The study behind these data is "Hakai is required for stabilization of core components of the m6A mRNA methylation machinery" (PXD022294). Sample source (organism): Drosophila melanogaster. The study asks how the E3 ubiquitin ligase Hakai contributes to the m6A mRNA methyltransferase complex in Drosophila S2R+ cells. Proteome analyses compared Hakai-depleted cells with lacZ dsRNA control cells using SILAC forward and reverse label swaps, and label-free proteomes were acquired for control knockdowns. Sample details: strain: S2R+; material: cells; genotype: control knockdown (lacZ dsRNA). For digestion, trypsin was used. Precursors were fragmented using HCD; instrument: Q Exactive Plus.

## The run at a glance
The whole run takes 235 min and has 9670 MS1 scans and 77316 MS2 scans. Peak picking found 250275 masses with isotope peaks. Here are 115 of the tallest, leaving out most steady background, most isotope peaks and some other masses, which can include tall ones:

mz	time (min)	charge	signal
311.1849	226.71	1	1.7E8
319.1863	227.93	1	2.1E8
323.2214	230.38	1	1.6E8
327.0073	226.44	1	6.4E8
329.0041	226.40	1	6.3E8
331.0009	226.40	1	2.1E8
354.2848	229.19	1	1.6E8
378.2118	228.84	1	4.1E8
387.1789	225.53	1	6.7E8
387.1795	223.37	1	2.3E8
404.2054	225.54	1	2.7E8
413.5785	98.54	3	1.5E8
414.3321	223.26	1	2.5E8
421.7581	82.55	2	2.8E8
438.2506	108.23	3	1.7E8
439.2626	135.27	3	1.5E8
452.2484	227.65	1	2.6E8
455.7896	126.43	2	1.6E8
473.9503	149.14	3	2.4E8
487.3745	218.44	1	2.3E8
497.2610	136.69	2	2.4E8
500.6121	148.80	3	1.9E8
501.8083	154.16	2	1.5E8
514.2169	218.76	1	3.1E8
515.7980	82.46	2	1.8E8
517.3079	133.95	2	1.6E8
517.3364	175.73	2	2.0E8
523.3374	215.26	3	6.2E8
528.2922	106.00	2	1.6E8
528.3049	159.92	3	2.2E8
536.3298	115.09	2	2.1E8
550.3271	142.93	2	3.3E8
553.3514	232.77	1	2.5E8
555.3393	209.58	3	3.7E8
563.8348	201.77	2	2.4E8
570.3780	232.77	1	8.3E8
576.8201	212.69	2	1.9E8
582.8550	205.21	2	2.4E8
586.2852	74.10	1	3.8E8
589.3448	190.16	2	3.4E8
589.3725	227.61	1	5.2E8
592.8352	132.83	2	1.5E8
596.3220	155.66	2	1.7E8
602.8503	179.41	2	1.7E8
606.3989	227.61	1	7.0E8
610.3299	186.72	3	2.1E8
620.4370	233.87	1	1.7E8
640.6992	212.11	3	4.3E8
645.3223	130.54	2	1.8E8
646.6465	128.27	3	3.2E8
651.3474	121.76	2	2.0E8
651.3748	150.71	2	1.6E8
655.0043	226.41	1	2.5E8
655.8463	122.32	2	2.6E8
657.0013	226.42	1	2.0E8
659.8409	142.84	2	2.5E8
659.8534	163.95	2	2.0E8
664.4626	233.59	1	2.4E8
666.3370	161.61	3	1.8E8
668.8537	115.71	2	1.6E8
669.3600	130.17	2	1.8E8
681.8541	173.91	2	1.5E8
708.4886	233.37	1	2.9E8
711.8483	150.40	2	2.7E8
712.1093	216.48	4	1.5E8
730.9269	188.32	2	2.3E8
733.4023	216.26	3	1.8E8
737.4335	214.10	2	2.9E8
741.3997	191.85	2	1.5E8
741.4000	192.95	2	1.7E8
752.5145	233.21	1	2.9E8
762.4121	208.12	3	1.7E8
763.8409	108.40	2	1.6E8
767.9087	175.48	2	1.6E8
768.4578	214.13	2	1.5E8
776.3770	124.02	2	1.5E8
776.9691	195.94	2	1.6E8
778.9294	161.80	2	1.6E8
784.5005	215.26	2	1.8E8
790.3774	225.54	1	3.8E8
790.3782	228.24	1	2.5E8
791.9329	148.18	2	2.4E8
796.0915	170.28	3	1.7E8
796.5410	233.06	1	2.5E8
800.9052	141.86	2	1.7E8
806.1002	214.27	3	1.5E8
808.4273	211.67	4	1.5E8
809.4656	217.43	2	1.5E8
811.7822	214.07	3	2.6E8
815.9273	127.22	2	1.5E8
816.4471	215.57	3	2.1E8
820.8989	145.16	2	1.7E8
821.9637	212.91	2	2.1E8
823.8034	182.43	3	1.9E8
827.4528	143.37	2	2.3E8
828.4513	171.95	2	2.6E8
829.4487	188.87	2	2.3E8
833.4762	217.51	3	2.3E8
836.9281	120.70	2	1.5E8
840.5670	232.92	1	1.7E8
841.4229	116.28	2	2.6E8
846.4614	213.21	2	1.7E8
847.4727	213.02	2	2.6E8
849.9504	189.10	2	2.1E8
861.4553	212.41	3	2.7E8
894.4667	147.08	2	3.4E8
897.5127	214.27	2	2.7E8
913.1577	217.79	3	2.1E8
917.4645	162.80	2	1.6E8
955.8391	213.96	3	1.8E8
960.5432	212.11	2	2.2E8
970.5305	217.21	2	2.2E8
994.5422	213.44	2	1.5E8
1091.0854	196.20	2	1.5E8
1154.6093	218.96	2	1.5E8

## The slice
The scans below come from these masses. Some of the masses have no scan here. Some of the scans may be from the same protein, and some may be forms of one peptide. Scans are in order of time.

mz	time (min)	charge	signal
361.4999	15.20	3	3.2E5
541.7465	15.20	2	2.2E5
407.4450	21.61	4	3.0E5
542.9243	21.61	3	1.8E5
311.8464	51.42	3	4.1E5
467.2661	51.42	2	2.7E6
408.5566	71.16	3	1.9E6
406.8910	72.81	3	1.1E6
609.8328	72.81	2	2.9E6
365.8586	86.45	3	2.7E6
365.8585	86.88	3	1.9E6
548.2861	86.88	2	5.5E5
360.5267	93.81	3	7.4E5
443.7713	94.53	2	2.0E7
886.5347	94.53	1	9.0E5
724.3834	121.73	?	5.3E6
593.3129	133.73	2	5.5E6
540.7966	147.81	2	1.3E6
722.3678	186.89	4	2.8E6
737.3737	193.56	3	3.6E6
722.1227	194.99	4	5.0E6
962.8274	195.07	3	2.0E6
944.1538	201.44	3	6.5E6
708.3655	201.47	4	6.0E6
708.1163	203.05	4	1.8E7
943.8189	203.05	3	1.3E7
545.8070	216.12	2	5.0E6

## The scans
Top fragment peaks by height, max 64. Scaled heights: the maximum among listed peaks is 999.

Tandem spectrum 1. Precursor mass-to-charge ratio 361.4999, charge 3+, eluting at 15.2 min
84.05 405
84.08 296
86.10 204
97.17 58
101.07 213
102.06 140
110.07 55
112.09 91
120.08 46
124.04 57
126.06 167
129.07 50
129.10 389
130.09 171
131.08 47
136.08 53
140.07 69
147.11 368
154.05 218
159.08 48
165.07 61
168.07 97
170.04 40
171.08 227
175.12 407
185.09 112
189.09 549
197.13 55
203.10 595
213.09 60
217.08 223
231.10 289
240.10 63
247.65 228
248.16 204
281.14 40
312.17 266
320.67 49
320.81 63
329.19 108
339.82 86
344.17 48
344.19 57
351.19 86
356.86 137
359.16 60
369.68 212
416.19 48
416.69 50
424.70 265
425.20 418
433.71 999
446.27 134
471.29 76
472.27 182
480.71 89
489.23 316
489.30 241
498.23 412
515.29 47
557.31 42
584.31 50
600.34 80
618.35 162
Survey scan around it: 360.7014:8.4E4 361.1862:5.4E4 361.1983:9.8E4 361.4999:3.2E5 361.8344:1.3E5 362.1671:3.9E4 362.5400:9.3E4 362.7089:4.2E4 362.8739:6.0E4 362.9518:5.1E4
Rank 1: SEQDEYRR
How sure: probable, 95%
From: Unconventional myosin IC (Myo61F, Q23979)
Assignments: immonium E-H2O 84.05; immonium Q 101.07; immonium E 102.06; immonium R-NH3 112.09; immonium Y 136.08; y1 175.12; a2 189.09; b2 217.08; y3^2+ 247.65; y4^2+ 312.17; y5^2+ 369.68; y6-H2O^2+ 424.70; y6-NH3^2+ 425.20; y6^2+ 433.71; y7-H2O^2+ 489.23; y7^2+ 498.23

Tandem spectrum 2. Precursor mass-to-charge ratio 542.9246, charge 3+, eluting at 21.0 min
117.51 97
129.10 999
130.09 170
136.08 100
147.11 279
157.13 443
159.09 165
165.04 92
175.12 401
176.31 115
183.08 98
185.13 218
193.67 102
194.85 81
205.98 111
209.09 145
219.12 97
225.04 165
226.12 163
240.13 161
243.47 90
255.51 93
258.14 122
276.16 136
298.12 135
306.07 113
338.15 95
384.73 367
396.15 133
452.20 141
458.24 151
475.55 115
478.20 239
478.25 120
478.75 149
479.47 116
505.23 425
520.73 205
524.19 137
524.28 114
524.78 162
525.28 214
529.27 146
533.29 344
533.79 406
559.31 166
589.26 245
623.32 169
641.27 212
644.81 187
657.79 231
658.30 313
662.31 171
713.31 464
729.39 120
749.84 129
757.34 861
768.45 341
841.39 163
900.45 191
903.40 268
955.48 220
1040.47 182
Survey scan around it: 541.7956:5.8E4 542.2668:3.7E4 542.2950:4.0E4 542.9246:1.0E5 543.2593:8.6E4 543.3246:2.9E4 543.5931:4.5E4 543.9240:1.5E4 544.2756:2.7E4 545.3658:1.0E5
Rank 1: LAQHHHYVC[Nethylmaleimide]HEK
How sure: secure, 99%
From: Unconventional myosin IC (Myo61F, Q23979)
Assignments: y1-H2O 129.10; y1-NH3 130.09; immonium Y 136.08; y1 147.11; a2 157.13; b2 185.13; y2-H2O 258.14; y2 276.16; y6^2+ 452.20; y11^3+ 505.23; y7^2+ 520.73; y8^2+ 589.26; y4 641.27; y9^2+ 657.79; y9^2+ iso1 658.30; y10-NH3^2+ 713.31; y11^2+ 757.34; y6 903.40; y7 1040.47

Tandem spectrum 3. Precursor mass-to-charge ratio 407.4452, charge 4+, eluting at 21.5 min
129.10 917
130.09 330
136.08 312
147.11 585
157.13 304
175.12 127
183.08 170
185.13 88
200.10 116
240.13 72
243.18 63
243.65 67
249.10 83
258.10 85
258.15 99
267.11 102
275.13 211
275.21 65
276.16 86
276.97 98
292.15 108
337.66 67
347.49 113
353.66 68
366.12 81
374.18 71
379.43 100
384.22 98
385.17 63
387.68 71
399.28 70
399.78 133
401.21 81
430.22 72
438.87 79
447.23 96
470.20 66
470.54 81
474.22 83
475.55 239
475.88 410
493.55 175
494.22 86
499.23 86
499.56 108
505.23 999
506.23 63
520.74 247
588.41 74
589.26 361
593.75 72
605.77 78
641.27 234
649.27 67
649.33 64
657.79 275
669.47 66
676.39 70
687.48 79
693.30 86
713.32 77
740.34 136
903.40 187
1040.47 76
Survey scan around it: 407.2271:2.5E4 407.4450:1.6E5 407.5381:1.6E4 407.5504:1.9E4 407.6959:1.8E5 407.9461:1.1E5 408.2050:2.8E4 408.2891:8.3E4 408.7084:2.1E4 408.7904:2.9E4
Same neutral mass as scan 2, in a different charge state and at about the same time. Shared peaks include that scan's y2, y4, y6, y7, y7^2+, y8^2+, y9^2+ and y11^3+.
Rank 1: LAQHHHYVC[Nethylmaleimide]HEK
How sure: secure, 99%
From: Unconventional myosin IC (Myo61F, Q23979)
Assignments: y1-H2O 129.10; y1-NH3 130.09; immonium Y 136.08; y1 147.11; a2 157.13; b2 185.13; internal AQ 200.10; internal HE-H2O 249.10; y2-H2O 258.15; internal HE 267.11; internal HH 275.13; y2 276.16; y7^3+ 347.49; internal C[Nethylmaleimide]H 366.12; y9^3+ 438.87; internal AQHH 474.22; y11^3+ 505.23; y7^2+ 520.74; y8^2+ 589.26; y4 641.27; y9^2+ 657.79; y10-NH3^2+ 713.32; y5 740.34; y6 903.40; y7 1040.47

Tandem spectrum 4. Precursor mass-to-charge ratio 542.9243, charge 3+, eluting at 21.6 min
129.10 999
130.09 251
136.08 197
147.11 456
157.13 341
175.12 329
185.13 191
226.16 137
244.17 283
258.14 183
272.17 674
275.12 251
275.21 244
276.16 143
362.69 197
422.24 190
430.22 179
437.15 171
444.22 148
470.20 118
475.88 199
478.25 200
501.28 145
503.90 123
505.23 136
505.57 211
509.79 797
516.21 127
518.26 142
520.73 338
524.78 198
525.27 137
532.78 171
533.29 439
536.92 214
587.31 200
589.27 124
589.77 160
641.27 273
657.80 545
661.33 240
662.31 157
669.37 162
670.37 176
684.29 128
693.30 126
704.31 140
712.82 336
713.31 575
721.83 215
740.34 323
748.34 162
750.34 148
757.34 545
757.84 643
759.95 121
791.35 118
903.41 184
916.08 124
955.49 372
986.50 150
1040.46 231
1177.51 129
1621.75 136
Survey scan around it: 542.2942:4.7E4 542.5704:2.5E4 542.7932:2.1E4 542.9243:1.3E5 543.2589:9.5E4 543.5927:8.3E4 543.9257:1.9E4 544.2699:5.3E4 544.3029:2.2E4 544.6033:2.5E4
Same neutral mass as scan 3, at another charge and at about the same time. The peaks in common include scan 3's y4, y5, y6, y7, y7^2+, y8^2+, y9^2+ and y11^3+.
Rank 1: LAQHHHYVC[Nethylmaleimide]HEK
How sure: secure, 99%
From: Unconventional myosin IC (Myo61F, Q23979)
Assignments: y1-H2O 129.10; y1-NH3 130.09; immonium Y 136.08; y1 147.11; a2 157.13; b2 185.13; y2-H2O 258.14; internal HH 275.12; y2 276.16; b6^2+ 362.69; b7^2+ 444.22; y11^3+ 505.23; y11^3+ iso1 505.57; y7^2+ 520.73; precursor-H2O^3+ 536.92; b5 587.31; y8^2+ 589.27; y8^2+ iso1 589.77; y4 641.27; y9^2+ 657.80; y10-H2O^2+ 712.82; y10-NH3^2+ 713.31; y10^2+ 721.83; y5 740.34; y11-H2O^2+ 748.34; y11^2+ 757.34; y11^2+ iso1 757.84; y6 903.41; b8 986.50; y7 1040.46; y8 1177.51

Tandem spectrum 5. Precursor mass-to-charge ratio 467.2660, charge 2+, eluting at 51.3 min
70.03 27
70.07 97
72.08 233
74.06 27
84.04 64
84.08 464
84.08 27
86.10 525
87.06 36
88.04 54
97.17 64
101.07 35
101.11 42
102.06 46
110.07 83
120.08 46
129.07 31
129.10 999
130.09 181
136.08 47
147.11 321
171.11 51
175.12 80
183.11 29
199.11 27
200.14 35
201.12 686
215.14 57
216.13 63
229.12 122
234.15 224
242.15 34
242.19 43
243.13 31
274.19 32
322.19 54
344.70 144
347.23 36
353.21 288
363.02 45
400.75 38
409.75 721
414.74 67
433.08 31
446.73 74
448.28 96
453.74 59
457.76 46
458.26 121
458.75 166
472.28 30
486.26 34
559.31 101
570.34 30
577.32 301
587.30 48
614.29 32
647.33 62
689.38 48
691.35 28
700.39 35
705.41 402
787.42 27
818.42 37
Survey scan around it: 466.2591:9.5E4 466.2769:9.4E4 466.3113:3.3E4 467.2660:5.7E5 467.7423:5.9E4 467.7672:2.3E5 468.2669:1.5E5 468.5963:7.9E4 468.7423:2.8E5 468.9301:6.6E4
Rank 1: DLKETLSK
How sure: secure, 99%
From: Unconventional myosin IC (Myo61F, Q23979)
Assignments: immonium T 74.06; immonium E-H2O 84.04; immonium K-NH3 84.08; immonium L/I 86.10; a1 88.04; immonium K 101.11; immonium E 102.06; y1-H2O 129.10; y1-NH3 130.09; y1 147.11; a2 201.12; internal TL 215.14; y2-H2O 216.13; b2 229.12; y2 234.15; internal LK 242.19; y6-NH3^2+ 344.70; y3 347.23; y6^2+ 353.21; y7-H2O^2+ 400.75; y7^2+ 409.75; y4 448.28; precursor-H2O^2+ 458.26; precursor-NH3^2+ 458.75; internal LKET 472.28; b4 486.26; y5-H2O 559.31; y5 577.32; b5 587.30; b6 700.39; y6 705.41; b7 787.42

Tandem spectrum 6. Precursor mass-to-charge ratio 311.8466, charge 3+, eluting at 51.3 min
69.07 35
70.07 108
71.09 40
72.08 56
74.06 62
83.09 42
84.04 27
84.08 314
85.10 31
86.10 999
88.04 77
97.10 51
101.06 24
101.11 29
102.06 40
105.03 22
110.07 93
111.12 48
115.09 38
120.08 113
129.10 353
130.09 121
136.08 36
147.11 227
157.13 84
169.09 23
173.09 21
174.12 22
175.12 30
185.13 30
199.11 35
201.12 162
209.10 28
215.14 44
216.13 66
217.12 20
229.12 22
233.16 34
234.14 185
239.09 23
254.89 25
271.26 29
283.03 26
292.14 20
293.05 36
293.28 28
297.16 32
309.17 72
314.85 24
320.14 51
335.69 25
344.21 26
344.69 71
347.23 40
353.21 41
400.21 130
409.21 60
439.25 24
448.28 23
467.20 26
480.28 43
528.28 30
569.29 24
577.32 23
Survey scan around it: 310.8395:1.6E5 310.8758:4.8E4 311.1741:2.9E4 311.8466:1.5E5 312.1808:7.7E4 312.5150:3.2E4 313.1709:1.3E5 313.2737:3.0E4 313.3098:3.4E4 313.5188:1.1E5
Same neutral mass as scan 5, in a different charge state and at about the same time. Shared peaks include that scan's b2, y1, y2, y3, y4, y5 and y6^2+.
Rank 1: DLKETLSK
How sure: secure, 99%
From: Unconventional myosin IC (Myo61F, Q23979)
Assignments: y1^2+ 74.06; immonium E-H2O 84.04; immonium K-NH3 84.08; immonium L/I 86.10; a1 88.04; immonium K 101.11; immonium E 102.06; y1-H2O 129.10; y1-NH3 130.09; y1 147.11; y3^2+ 174.12; a2 201.12; internal TL 215.14; y2-H2O 216.13; y2-NH3 217.12; b2 229.12; y2 234.14; y6-H2O^2+ 344.21; y6-NH3^2+ 344.69; y3 347.23; y6^2+ 353.21; y4 448.28; b5-H2O 569.29; y5 577.32

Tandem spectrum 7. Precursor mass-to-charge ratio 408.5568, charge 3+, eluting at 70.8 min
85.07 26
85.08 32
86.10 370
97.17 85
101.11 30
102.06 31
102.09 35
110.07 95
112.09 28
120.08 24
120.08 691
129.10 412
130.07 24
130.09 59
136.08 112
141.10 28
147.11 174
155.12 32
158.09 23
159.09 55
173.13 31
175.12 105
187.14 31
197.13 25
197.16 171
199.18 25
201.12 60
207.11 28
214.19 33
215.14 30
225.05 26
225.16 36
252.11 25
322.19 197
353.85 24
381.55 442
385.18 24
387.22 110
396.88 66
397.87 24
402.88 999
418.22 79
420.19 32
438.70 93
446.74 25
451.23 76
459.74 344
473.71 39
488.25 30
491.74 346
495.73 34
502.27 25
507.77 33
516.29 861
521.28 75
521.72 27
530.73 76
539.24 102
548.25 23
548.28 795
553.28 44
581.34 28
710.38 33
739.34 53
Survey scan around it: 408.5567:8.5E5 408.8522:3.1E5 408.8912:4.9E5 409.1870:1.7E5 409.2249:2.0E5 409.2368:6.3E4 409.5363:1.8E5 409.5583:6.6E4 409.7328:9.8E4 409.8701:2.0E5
Rank 1: KIM[Oxidation]LRDEFR
How sure: secure, 99%
From: Unconventional myosin IC (Myo61F, Q23979)
Assignments: immonium L/I 86.10; a1 101.11; immonium E 102.06; immonium R-NH3 112.09; immonium F 120.08; y1-NH3 158.09; y1 175.12; a2 214.19; b2-NH3 225.16; y2 322.19; b6^2+ 387.22; precursor-NH3^3+ 402.88; y6^2+ 418.22; y3 451.23; y7-CH4SO^2+ 459.74; y7^2+ 491.74; y8-CH4SO^2+ 516.29; y4-H2O 548.25; y8^2+ 548.28

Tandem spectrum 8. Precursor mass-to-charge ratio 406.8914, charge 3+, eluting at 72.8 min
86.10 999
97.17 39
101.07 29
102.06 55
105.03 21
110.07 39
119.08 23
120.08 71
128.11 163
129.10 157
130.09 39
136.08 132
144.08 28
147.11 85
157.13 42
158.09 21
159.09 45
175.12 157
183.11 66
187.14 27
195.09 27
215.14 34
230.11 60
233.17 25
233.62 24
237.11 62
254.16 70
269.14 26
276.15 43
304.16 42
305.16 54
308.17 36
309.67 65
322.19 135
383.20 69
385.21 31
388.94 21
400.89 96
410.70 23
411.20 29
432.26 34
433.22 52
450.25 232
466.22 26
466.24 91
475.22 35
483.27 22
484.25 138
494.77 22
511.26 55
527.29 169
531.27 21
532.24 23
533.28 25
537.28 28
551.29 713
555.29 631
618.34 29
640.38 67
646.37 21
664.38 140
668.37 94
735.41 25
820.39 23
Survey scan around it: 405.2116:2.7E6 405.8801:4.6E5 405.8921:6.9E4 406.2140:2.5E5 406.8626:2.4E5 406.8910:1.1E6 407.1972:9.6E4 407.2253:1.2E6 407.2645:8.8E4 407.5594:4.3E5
Rank 1: RPETAITQFR
How sure: secure, 99%
From: Unconventional myosin IC (Myo61F, Q23979)
Assignments: immonium L/I 86.10; immonium Q 101.07; immonium E 102.06; immonium F 120.08; y1-NH3 158.09; y1 175.12; internal IT-CO 187.14; internal IT 215.14; internal TQ 230.11; b4-H2O^2+ 233.62; b2 254.16; b5-H2O^2+ 269.14; y4^2+ 276.15; y2-NH3 305.16; y2 322.19; b3 383.20; b7^2+ 385.21; precursor-H2O^3+ 400.89; y3-NH3 433.22; y3 450.25; b4-H2O 466.24; b4 484.25; a5 527.29; y4-H2O 533.28; b5-H2O 537.28; y4 551.29; b5 555.29; a6 640.38; y5-H2O 646.37; y5 664.38; b6 668.37; y6 735.41

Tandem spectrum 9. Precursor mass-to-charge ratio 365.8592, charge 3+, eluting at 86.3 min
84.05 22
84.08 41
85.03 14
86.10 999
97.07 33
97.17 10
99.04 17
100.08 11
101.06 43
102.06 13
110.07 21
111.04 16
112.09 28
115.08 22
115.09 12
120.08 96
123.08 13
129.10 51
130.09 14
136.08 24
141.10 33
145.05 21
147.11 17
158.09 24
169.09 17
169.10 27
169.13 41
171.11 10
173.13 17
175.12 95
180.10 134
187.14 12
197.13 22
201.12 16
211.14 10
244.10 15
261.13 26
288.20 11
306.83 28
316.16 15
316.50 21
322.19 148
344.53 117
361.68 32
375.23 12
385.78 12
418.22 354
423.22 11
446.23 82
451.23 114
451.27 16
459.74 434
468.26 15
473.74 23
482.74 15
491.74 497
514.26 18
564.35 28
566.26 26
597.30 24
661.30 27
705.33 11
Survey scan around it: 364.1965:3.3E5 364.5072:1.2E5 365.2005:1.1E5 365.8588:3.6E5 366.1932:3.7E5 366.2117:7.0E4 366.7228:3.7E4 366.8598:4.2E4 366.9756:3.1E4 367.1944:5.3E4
Compared with scan 7, the neutral mass is about 128.09 Da lighter. Shared peaks include scan 7's y1, y2, y3, y6^2+ and y7^2+.
Rank 1: IM[Oxidation]LRDEFR
How sure: secure, 99%
From: Unconventional myosin IC (Myo61F, Q23979)
Assignments: immonium E-H2O 84.05; immonium L/I 86.10; immonium E 102.06; immonium R-NH3 112.09; immonium F 120.08; y1-NH3 158.09; y1 175.12; b2-CH4SO 197.13; b2 261.13; y2 322.19; precursor-CH4SO^3+ 344.53; y5^2+ 361.68; y6^2+ 418.22; y3 451.23; y7-CH4SO^2+ 459.74; y7-H2O^2+ 482.74; y7^2+ 491.74; internal LRDE 514.26; y4 566.26; y5-NH3 705.33

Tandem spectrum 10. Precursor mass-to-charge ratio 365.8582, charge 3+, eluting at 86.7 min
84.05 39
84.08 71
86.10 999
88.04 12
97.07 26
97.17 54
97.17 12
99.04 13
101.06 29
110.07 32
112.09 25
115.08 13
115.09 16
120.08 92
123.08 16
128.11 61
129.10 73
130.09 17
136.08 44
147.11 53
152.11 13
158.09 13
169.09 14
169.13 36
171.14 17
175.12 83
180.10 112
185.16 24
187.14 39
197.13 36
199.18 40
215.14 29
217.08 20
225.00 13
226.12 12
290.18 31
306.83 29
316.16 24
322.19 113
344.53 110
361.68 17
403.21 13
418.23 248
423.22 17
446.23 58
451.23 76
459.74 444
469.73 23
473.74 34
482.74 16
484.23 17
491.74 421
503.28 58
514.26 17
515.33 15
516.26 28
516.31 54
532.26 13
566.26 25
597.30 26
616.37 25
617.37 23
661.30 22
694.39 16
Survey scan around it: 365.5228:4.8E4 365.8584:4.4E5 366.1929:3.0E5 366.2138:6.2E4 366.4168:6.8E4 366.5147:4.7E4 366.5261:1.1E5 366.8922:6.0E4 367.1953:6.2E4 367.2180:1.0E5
Same precursor as scan 9 and at about the same time. The peaks in common include that scan's y1, y2, y3, y4, y5^2+, y6^2+ and y7^2+.
Rank 1: IM[Oxidation]LRDEFR
How sure: secure, 99%
From: Unconventional myosin IC (Myo61F, Q23979)
Assignments: immonium E-H2O 84.05; immonium L/I 86.10; immonium D 88.04; immonium R-NH3 112.09; immonium F 120.08; y1-NH3 158.09; y1 175.12; b2-CH4SO 197.13; y3^2+ 226.12; y2 322.19; precursor-CH4SO^3+ 344.53; y5^2+ 361.68; y6^2+ 418.23; y3 451.23; y7-CH4SO^2+ 459.74; y7-H2O^2+ 482.74; y7^2+ 491.74; internal LRDE 514.26; internal M[Oxidation]LRD 532.26; y4 566.26

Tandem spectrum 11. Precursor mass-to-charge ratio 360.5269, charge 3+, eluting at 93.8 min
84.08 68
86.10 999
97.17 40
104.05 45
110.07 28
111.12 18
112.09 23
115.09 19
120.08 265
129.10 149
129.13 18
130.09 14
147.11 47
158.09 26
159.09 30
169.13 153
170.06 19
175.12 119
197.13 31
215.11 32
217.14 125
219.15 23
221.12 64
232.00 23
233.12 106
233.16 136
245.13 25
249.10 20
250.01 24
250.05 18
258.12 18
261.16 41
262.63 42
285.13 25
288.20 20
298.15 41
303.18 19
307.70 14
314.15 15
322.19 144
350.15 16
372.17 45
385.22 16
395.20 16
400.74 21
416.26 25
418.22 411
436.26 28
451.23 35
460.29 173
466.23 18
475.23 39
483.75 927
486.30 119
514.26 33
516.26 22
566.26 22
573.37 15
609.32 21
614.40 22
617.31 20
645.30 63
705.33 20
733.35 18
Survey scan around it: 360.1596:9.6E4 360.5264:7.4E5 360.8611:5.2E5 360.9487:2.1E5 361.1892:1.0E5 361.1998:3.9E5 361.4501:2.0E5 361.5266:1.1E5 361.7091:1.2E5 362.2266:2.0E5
Against scan 10, the neutral mass is about 15.99 Da lighter. Shared peaks include that scan's y1, y2, y3, y4 and y6^2+. Moved by the same mass, divided by the ion's charge: scan 10's y7^2+ to 483.75.
Rank 1: IMLRDEFR
How sure: secure, 99%
From: Unconventional myosin IC (Myo61F, Q23979)
Assignments: immonium L/I 86.10; immonium M 104.05; immonium R-NH3 112.09; immonium F 120.08; y1-NH3 158.09; y1 175.12; a2 217.14; b2 245.13; y2 322.19; internal LRD 385.22; y6^2+ 418.22; y3 451.23; y7-NH3^2+ 475.23; y7^2+ 483.75; internal LRDE 514.26; internal MLRD 516.26; y4 566.26; y5-NH3 705.33

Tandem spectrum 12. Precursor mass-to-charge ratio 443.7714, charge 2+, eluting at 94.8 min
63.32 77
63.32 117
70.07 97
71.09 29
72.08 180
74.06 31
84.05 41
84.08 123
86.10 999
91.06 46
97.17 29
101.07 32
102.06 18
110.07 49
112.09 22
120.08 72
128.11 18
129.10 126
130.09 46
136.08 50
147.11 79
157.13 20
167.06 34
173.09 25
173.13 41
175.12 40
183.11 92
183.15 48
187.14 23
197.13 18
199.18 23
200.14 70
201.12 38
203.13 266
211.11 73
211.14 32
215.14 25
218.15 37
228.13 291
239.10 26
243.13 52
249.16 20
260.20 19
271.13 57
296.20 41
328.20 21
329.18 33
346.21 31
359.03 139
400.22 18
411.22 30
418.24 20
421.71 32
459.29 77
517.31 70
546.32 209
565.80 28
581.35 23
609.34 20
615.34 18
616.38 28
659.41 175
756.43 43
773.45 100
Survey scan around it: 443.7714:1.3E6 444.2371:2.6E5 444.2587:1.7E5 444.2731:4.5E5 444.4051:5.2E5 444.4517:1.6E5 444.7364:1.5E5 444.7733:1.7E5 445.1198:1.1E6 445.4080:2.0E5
Rank 1: LNISLQAK
How sure: secure, 99%
From: Unconventional myosin IC (Myo61F, Q23979)
Assignments: immonium Q-NH3 84.05; immonium K-NH3 84.08; immonium L/I 86.10; immonium Q 101.07; y1-H2O 129.10; y1-NH3 130.09; y1 147.11; a2 200.14; y2-NH3 201.12; b2-NH3 211.11; y2 218.15; b2 228.13; y3-H2O 328.20; y3-NH3 329.18; y3 346.21; internal SLQA 400.22; b4-NH3 411.22; y4 459.29; y5 546.32; y6 659.41; y7-NH3 756.43; y7 773.45

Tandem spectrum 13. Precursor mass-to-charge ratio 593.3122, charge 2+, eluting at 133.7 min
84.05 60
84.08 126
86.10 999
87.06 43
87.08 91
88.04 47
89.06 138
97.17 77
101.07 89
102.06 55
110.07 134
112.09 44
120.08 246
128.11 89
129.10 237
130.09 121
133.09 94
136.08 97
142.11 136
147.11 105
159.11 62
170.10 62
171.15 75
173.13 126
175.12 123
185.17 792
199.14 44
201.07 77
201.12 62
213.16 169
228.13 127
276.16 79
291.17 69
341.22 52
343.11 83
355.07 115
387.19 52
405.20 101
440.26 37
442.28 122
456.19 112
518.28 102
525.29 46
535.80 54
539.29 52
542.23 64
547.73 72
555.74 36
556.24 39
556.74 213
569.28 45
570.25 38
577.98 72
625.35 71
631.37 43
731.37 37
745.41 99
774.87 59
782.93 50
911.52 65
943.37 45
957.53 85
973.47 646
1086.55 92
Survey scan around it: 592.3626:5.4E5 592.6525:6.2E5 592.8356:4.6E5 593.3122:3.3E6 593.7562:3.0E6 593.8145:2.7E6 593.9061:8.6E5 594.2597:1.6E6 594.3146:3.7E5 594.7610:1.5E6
Rank 1: VIC[Nethylmaleimide]NLIEEK
How sure: secure, 99%
From: Unconventional myosin IC (Myo61F, Q23979)
Assignments: immonium E-H2O 84.05; immonium K-NH3 84.08; immonium L/I 86.10; immonium N 87.06; immonium E 102.06; y1-H2O 129.10; y1-NH3 130.09; y1 147.11; a2 185.17; b2 213.16; internal NL 228.13; y2 276.16; internal NLI 341.22; internal C[Nethylmaleimide]N 343.11; y3-H2O 387.19; y3 405.20; internal IC[Nethylmaleimide]N 456.19; y4 518.28; internal IC[Nethylmaleimide]NL 569.28; y5 631.37; y6 745.41; y7 973.47; y8 1086.55

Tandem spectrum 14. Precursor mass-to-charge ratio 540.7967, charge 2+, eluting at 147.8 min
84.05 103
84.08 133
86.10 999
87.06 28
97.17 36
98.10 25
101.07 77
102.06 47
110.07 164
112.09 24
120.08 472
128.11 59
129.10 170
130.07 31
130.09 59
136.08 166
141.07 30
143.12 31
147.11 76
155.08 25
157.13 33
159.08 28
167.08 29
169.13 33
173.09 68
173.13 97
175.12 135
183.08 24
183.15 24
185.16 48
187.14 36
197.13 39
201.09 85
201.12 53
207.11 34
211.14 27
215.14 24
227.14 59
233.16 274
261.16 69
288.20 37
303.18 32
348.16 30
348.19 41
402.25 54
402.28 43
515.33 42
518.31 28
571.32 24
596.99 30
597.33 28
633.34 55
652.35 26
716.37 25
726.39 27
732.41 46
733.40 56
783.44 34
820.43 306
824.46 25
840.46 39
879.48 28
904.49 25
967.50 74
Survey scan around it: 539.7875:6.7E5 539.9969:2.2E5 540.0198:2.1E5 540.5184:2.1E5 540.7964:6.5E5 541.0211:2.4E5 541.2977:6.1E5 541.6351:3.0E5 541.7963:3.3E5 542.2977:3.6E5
Rank 1: LFSW[Dioxidation]LVQR
How sure: probable, 90%
From: Unconventional myosin IC (Myo61F, Q23979)
Assignments: immonium Q-NH3 84.05; immonium L/I 86.10; immonium Q 101.07; immonium R-NH3 112.09; immonium F 120.08; y1 175.12; a2 233.16; b2 261.16; y2 303.18; b3 348.19; y3 402.25; y4 515.33; y5-NH3 716.37; y5 733.40; y6 820.43; y7 967.50

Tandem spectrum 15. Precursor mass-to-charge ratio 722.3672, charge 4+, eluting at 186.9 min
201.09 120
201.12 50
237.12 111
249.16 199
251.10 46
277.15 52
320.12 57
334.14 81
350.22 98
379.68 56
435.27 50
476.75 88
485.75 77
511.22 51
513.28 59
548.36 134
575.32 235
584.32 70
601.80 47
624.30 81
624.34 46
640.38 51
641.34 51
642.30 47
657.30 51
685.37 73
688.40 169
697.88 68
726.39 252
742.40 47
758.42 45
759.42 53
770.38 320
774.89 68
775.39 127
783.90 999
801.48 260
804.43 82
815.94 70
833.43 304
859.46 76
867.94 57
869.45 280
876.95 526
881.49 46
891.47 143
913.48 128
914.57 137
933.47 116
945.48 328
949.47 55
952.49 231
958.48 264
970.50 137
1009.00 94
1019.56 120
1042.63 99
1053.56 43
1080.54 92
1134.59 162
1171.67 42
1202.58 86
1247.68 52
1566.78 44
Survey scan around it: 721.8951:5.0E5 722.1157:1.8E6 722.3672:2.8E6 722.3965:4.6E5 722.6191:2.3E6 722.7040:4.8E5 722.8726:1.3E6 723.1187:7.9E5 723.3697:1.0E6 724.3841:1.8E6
Rank 1: LVHYAGEVTYSVN[Deamidated]GFLDKNNDLLFR isolated at M+1
How sure: probable, 90%
From: Unconventional myosin IC (Myo61F, Q23979)
Assignments: internal VT 201.12; internal YS 251.10; internal N[Deamidated]GF 320.12; b3 350.22; y3 435.27; b9-H2O^2+ 476.75; b9^2+ 485.75; b4 513.28; y4 548.36; b5 584.32; b11-H2O^2+ 601.80; y10^2+ 624.34; b6 641.34; y11^2+ 697.88; y12^2+ 726.39; y6-H2O 759.42; b7 770.38; y13-H2O^2+ 774.89; y13-NH3^2+ 775.39; y13^2+ 783.90; y14^2+ 833.43; y15-H2O^2+ 867.94; b8 869.45; y15^2+ 876.95; y7 891.47; y16-H2O^2+ 949.47; b9-H2O 952.49; y16^2+ 958.48; b9 970.50; y17^2+ 1009.00; y8 1019.56; y9 1134.59; b11-H2O 1202.58; y10 1247.68; y13 1566.78

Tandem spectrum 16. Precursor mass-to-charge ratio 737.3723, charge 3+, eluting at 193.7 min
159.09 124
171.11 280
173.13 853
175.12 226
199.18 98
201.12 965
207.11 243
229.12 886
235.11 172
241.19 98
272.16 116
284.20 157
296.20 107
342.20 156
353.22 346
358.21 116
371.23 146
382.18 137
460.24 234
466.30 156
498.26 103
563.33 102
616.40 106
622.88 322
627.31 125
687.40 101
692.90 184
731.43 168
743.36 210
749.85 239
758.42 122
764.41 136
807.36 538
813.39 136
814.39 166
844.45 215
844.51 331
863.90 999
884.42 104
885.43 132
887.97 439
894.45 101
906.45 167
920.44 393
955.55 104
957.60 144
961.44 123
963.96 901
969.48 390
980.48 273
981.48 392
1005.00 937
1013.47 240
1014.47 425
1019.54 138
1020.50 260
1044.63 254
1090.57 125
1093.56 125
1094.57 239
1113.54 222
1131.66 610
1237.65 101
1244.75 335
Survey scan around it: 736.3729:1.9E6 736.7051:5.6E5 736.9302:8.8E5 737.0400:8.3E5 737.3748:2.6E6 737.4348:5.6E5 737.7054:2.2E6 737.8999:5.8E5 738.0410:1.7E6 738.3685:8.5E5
Rank 1: GIISILDEEC[Nethylmaleimide]LRPGEPTDK
How sure: probable, 90%
From: Unconventional myosin IC (Myo61F, Q23979)
Assignments: b2 171.11; b3 284.20; internal ILD 342.20; b4-H2O 353.22; b4 371.23; y4 460.24; b5-H2O 466.30; y7 743.36; y12^2+ 749.85; y13^2+ 807.36; y14^2+ 863.90; y15^2+ 920.44; y16^2+ 963.96; y17^2+ 1020.50

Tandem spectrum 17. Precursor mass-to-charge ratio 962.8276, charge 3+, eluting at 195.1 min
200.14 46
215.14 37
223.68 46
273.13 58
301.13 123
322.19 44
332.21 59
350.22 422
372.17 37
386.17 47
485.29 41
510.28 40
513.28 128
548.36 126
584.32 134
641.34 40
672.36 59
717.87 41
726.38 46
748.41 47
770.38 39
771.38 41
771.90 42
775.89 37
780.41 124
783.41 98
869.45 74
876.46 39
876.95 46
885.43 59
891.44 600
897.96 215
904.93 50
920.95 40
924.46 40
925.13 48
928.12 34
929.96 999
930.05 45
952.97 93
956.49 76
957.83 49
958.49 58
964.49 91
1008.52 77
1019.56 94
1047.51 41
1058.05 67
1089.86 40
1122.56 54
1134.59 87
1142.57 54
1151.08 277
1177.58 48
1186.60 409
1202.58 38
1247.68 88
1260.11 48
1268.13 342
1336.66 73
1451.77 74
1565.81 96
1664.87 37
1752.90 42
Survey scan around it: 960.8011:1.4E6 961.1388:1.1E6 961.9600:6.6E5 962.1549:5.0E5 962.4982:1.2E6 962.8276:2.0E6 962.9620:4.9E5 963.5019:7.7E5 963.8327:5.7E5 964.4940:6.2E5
Rank 1: LVHYAGEVTYSVNGFLDKNNDLLFR isolated at M+2
How sure: secure, 99%
From: Unconventional myosin IC (Myo61F, Q23979)
Assignments: internal HY-CO 273.13; internal HY 301.13; y2 322.19; b3-H2O 332.21; b3 350.22; internal HYA 372.17; a4 485.29; y8^2+ 510.28; b4 513.28; y4 548.36; b5 584.32; b6 641.34; y12-NH3^2+ 717.87; y12^2+ 726.38; b7 770.38; b7 iso1 771.38; y13^2+ 783.41; b8 869.45; y15^2+ 876.46; y15^2+ iso1 876.95; y23^3+ 891.44; b17-H2O^2+ 924.46; precursor-NH3^3+ 956.49; y17^2+ 1008.52; y8 1019.56; y18^2+ 1058.05; y19^2+ 1122.56; y9 1134.59; y20-NH3^2+ 1142.57; y20^2+ 1151.08; y21-H2O^2+ 1177.58; y21^2+ 1186.60; b11-H2O 1202.58; y10 1247.68; y22^2+ 1268.13; y23^2+ 1336.66; y12 1451.77; y13 1565.81; y14 1664.87

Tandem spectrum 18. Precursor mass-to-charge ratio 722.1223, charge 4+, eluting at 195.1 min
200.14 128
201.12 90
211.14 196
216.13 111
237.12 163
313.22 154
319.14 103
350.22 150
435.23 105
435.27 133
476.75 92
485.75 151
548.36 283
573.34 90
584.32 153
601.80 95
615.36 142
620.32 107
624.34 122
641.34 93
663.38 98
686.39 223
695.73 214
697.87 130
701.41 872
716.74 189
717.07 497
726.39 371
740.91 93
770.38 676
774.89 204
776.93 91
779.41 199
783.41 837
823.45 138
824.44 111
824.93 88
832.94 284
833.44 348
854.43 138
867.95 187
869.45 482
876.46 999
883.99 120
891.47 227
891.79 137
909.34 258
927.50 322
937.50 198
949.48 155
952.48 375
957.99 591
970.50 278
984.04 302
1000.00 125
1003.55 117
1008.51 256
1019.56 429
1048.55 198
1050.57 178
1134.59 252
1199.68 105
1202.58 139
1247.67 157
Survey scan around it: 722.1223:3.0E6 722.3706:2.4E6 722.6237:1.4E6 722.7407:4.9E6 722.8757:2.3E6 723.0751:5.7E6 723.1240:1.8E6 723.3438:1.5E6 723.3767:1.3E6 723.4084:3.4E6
Rank 1: LVHYAGEVTYSVNGFLDKNNDLLFR isolated at M+1
How sure: secure, 99%
From: Unconventional myosin IC (Myo61F, Q23979)
Assignments: internal VT 201.12; internal NGF 319.14; b3 350.22; b8^2+ 435.23; y3 435.27; b9-H2O^2+ 476.75; b9^2+ 485.75; y4 548.36; b5 584.32; b11-H2O^2+ 601.80; y10^2+ 624.34; b6 641.34; y5 663.38; y11^2+ 697.87; y12^2+ 726.39; b7 770.38; y13-NH3^2+ 774.89; y13^2+ 783.41; y14^2+ 832.94; y14^2+ iso1 833.44; y15-NH3^2+ 867.95; b8 869.45; y15^2+ 876.46; y7 891.47; y16-NH3^2+ 949.48; b9-H2O 952.48; y16^2+ 957.99; b9 970.50; y17-NH3^2+ 1000.00; y17^2+ 1008.51; y8 1019.56; y9 1134.59; b11-H2O 1202.58; y10 1247.67

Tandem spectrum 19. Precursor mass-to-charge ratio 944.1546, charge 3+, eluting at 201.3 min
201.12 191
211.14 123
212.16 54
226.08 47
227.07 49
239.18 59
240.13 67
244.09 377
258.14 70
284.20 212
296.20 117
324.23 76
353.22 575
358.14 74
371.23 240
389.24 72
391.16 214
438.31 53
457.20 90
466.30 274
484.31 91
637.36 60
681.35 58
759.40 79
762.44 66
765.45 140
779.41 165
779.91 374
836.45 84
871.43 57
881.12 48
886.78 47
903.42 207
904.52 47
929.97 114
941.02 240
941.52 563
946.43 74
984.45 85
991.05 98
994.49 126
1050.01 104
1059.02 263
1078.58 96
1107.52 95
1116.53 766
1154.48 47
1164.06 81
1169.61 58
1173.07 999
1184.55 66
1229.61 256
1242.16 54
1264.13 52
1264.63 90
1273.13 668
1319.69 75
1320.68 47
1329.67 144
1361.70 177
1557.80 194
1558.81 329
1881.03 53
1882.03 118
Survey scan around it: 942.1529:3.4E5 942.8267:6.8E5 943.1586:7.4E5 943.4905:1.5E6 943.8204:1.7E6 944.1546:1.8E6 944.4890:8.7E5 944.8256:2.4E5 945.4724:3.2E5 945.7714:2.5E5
Rank 1: GIISILDEEC[Nethylmaleimide]LRPGEPTDKTFLEK isolated at M+2
How sure: secure, 99%
From: Unconventional myosin IC (Myo61F, Q23979)
Assignments: internal IS 201.12; y2-H2O 258.14; b3 284.20; b4-H2O 353.22; b4 371.23; y3 389.24; b5-H2O 466.30; b5 484.31; y5 637.36; y12^2+ 681.35; y13^2+ 759.40; y6 765.45; y22^3+ 886.78; y15^2+ 929.97; y16^2+ 994.49; y17-H2O^2+ 1050.01; y17^2+ 1059.02; y9 1078.58; y18-H2O^2+ 1107.52; y18^2+ 1116.53; y19-H2O^2+ 1164.06; y19^2+ 1173.07; y20^2+ 1229.61; y21-H2O^2+ 1264.13; y21-H2O^2+ iso1 1264.63; y21^2+ 1273.13; y22-H2O^2+ 1320.68; y22^2+ 1329.67; y12 1361.70

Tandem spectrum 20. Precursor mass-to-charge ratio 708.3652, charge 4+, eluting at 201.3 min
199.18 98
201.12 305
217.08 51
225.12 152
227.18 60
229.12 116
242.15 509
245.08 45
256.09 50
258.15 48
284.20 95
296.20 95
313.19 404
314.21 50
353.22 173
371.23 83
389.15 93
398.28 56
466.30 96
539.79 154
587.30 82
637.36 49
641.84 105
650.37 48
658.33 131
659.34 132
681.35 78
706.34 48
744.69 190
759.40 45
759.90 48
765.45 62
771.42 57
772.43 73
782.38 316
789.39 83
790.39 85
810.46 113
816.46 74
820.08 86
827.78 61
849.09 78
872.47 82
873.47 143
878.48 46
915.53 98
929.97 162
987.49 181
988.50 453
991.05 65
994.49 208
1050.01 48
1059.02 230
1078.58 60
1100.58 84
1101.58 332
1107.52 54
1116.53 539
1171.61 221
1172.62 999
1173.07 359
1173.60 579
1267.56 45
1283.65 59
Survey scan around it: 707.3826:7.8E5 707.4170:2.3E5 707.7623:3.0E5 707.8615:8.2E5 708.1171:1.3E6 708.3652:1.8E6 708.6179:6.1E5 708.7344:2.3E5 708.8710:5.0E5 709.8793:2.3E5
Rank 1: GIISILDEEC[Nethylmaleimide]LRPGEPTDKTFLEK isolated at M+2
How sure: secure, 99%
From: Unconventional myosin IC (Myo61F, Q23979)
Assignments: y2-H2O 258.15; b3 284.20; internal IIS-H2O 296.20; internal IIS 314.21; b4-H2O 353.22; b4 371.23; b5-H2O 466.30; y9^2+ 539.79; y5 637.36; y12^2+ 681.35; y17^3+ 706.34; y18^3+ 744.69; y13^2+ 759.40; y13^2+ iso1 759.90; y6 765.45; y19^3+ 782.38; y20^3+ 820.08; y21^3+ 849.09; y15^2+ 929.97; y16^2+ 994.49; y17-H2O^2+ 1050.01; y17^2+ 1059.02; y9 1078.58; y18-H2O^2+ 1107.52; y18^2+ 1116.53; y19^2+ 1173.07

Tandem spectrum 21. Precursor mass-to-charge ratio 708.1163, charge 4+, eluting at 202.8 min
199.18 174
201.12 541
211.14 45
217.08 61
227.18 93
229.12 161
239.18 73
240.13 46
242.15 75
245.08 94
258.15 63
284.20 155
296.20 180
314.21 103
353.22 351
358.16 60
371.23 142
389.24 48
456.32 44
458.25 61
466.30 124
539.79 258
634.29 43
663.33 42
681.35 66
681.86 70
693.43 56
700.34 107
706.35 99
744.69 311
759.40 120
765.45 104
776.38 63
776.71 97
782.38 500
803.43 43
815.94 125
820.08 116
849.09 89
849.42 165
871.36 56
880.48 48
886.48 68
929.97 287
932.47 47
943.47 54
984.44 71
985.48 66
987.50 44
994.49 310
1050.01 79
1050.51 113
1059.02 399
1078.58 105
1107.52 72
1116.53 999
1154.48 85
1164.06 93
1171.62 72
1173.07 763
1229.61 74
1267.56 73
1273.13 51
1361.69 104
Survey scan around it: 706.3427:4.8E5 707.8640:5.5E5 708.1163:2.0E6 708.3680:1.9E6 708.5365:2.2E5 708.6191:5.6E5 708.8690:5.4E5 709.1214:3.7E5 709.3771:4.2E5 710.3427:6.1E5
Rank 1: GIISILDEEC[Nethylmaleimide]LRPGEPTDKTFLEK isolated at M+1
How sure: secure, 99%
From: Unconventional myosin IC (Myo61F, Q23979)
Assignments: internal II-CO 199.18; internal IS 201.12; internal TD 217.08; internal II 227.18; internal LD 229.12; internal DE 245.08; y2-H2O 258.15; b3 284.20; internal IIS-H2O 296.20; internal IIS 314.21; b4-H2O 353.22; internal LDE 358.16; b4 371.23; y3 389.24; b5-H2O 466.30; y9^2+ 539.79; y16^3+ 663.33; y12^2+ 681.35; y12^2+ iso1 681.86; y17^3+ 706.35; y18^3+ 744.69; y13^2+ 759.40; y6 765.45; y19^3+ 782.38; y14^2+ 815.94; y20^3+ 820.08; y21^3+ 849.09; y21^3+ iso1 849.42; y7 880.48; y15^2+ 929.97; y16-H2O^2+ 985.48; y16^2+ 994.49; y17-H2O^2+ 1050.01; y17-NH3^2+ 1050.51; y17^2+ 1059.02; y9 1078.58; y18-H2O^2+ 1107.52; y18^2+ 1116.53; y19-H2O^2+ 1164.06; y19^2+ 1173.07; y20^2+ 1229.61; y21^2+ 1273.13; y12 1361.69

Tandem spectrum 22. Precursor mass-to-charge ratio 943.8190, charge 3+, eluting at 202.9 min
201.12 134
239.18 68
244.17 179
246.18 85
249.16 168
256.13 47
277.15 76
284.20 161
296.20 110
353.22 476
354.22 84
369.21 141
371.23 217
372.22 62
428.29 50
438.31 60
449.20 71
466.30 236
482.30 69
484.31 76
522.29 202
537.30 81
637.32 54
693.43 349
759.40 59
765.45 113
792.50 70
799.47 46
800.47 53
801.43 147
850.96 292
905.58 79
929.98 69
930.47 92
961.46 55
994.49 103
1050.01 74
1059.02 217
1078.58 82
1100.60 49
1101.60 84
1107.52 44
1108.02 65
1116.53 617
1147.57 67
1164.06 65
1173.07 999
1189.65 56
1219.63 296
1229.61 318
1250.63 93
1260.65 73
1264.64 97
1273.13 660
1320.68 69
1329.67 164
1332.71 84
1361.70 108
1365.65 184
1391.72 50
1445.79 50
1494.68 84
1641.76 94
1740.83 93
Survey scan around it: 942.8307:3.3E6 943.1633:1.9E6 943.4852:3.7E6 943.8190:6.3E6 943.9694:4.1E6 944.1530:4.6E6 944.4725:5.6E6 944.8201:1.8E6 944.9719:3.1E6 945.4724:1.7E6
Rank 1: GIISILDEEC[Nethylmaleimide]LRPGEPTDKTFLEK isolated at M+1
How sure: secure, 99%
From: Unconventional myosin IC (Myo61F, Q23979)
Assignments: internal IS 201.12; b3 284.20; b4-H2O 353.22; b4 371.23; b5-H2O 466.30; b5 484.31; y13^2+ 759.40; y6 765.45; y15^2+ 929.98; y15^2+ iso1 930.47; y16^2+ 994.49; y17-H2O^2+ 1050.01; y17^2+ 1059.02; y9 1078.58; y18-H2O^2+ 1107.52; y18-NH3^2+ 1108.02; y18^2+ 1116.53; y19-H2O^2+ 1164.06; y19^2+ 1173.07; y20^2+ 1229.61; y11 1264.64; y21^2+ 1273.13; y22-H2O^2+ 1320.68; y22^2+ 1329.67; y12 1361.70

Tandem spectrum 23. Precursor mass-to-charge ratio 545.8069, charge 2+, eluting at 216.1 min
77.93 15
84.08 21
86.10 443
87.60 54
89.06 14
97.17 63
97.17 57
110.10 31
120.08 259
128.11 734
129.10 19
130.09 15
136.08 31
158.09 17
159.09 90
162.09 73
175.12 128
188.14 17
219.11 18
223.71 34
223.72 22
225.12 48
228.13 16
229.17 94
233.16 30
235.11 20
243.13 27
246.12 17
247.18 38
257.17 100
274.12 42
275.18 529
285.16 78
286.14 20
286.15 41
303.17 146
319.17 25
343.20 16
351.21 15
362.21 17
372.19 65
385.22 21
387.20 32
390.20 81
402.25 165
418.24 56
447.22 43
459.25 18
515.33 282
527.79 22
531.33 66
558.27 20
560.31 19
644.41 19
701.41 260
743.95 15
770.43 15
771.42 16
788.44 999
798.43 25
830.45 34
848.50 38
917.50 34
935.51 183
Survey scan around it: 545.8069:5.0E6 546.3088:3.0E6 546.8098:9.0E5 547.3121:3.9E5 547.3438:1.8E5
Against scan 14, this peptide measures about 10.02 Da heavier. The peaks in common include scan 14's y1, y3 and y4.
Rank 1: [Acetyl]-LFSWLVQR
How sure: favoured, 80%
From: Unconventional myosin IC (Myo61F, Q23979), if the peptide is right
Assignments: immonium L/I 86.10; immonium F 120.08; a1 128.11; y1-NH3 158.09; immonium W 159.09; y1 175.12; internal VQ 228.13; internal FS 235.11; internal SW-CO 246.12; internal SW 274.12; a2 275.18; b2-H2O 285.16; y2-NH3 286.15; b2 303.17; y5^2+ 351.21; a3 362.21; b3-H2O 372.19; y3-NH3 385.22; internal SWL 387.20; b3 390.20; y3 402.25; y7-H2O^2+ 459.25; y4 515.33; b4-H2O 558.27; y5 701.41; b6-H2O 770.43; y6-NH3 771.42; b6 788.44; y7-H2O 917.50; y7 935.51

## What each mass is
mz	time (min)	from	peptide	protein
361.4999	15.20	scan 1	SEQDEYRR	Myo61F
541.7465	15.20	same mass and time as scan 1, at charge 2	SEQDEYRR	Myo61F
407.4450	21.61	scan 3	LAQHHHYVC[Nethylmaleimide]HEK	Myo61F
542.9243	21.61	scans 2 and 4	LAQHHHYVC[Nethylmaleimide]HEK	Myo61F
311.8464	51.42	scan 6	DLKETLSK	Myo61F
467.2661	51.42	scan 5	DLKETLSK	Myo61F
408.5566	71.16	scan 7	KIM[Oxidation]LRDEFR	Myo61F
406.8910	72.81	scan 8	RPETAITQFR	Myo61F
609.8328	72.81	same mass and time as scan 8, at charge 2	RPETAITQFR	Myo61F
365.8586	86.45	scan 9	IM[Oxidation]LRDEFR	Myo61F
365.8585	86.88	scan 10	IM[Oxidation]LRDEFR	Myo61F
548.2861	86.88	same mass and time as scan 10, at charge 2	IM[Oxidation]LRDEFR	Myo61F
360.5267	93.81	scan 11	IMLRDEFR	Myo61F
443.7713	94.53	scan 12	LNISLQAK	Myo61F
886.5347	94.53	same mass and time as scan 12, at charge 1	LNISLQAK	Myo61F
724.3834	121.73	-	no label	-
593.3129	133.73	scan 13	VIC[Nethylmaleimide]NLIEEK	Myo61F
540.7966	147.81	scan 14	LFSW[Dioxidation]LVQR	Myo61F
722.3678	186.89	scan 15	LVHYAGEVTYSVN[Deamidated]GFLDKNNDLLFR isolated at M+1	Myo61F
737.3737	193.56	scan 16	GIISILDEEC[Nethylmaleimide]LRPGEPTDK	Myo61F
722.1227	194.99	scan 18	LVHYAGEVTYSVNGFLDKNNDLLFR isolated at M+1	Myo61F
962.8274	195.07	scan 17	LVHYAGEVTYSVNGFLDKNNDLLFR isolated at M+2	Myo61F
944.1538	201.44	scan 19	GIISILDEEC[Nethylmaleimide]LRPGEPTDKTFLEK isolated at M+2	Myo61F
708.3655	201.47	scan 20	GIISILDEEC[Nethylmaleimide]LRPGEPTDKTFLEK isolated at M+2	Myo61F
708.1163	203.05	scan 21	GIISILDEEC[Nethylmaleimide]LRPGEPTDKTFLEK isolated at M+1	Myo61F
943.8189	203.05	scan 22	GIISILDEEC[Nethylmaleimide]LRPGEPTDKTFLEK isolated at M+1	Myo61F
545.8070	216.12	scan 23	[Acetyl]-LFSWLVQR (uncertain)	Myo61F, if the peptide is right

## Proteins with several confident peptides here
- Scans 1, 2, 3, 4, 5, 6, 7, 8, 9, 10, 11, 12, 13, 14, 15, 16, 17, 18, 19, 20, 21 and 22: 12 peptides of Unconventional myosin IC (Myo61F, Q23979). These scans cover residues 362-377, 426-433, 448-456, 459-482, 487-498, 505-546 and 566-575 of its 1035 residues. Scan 23 may belong here too.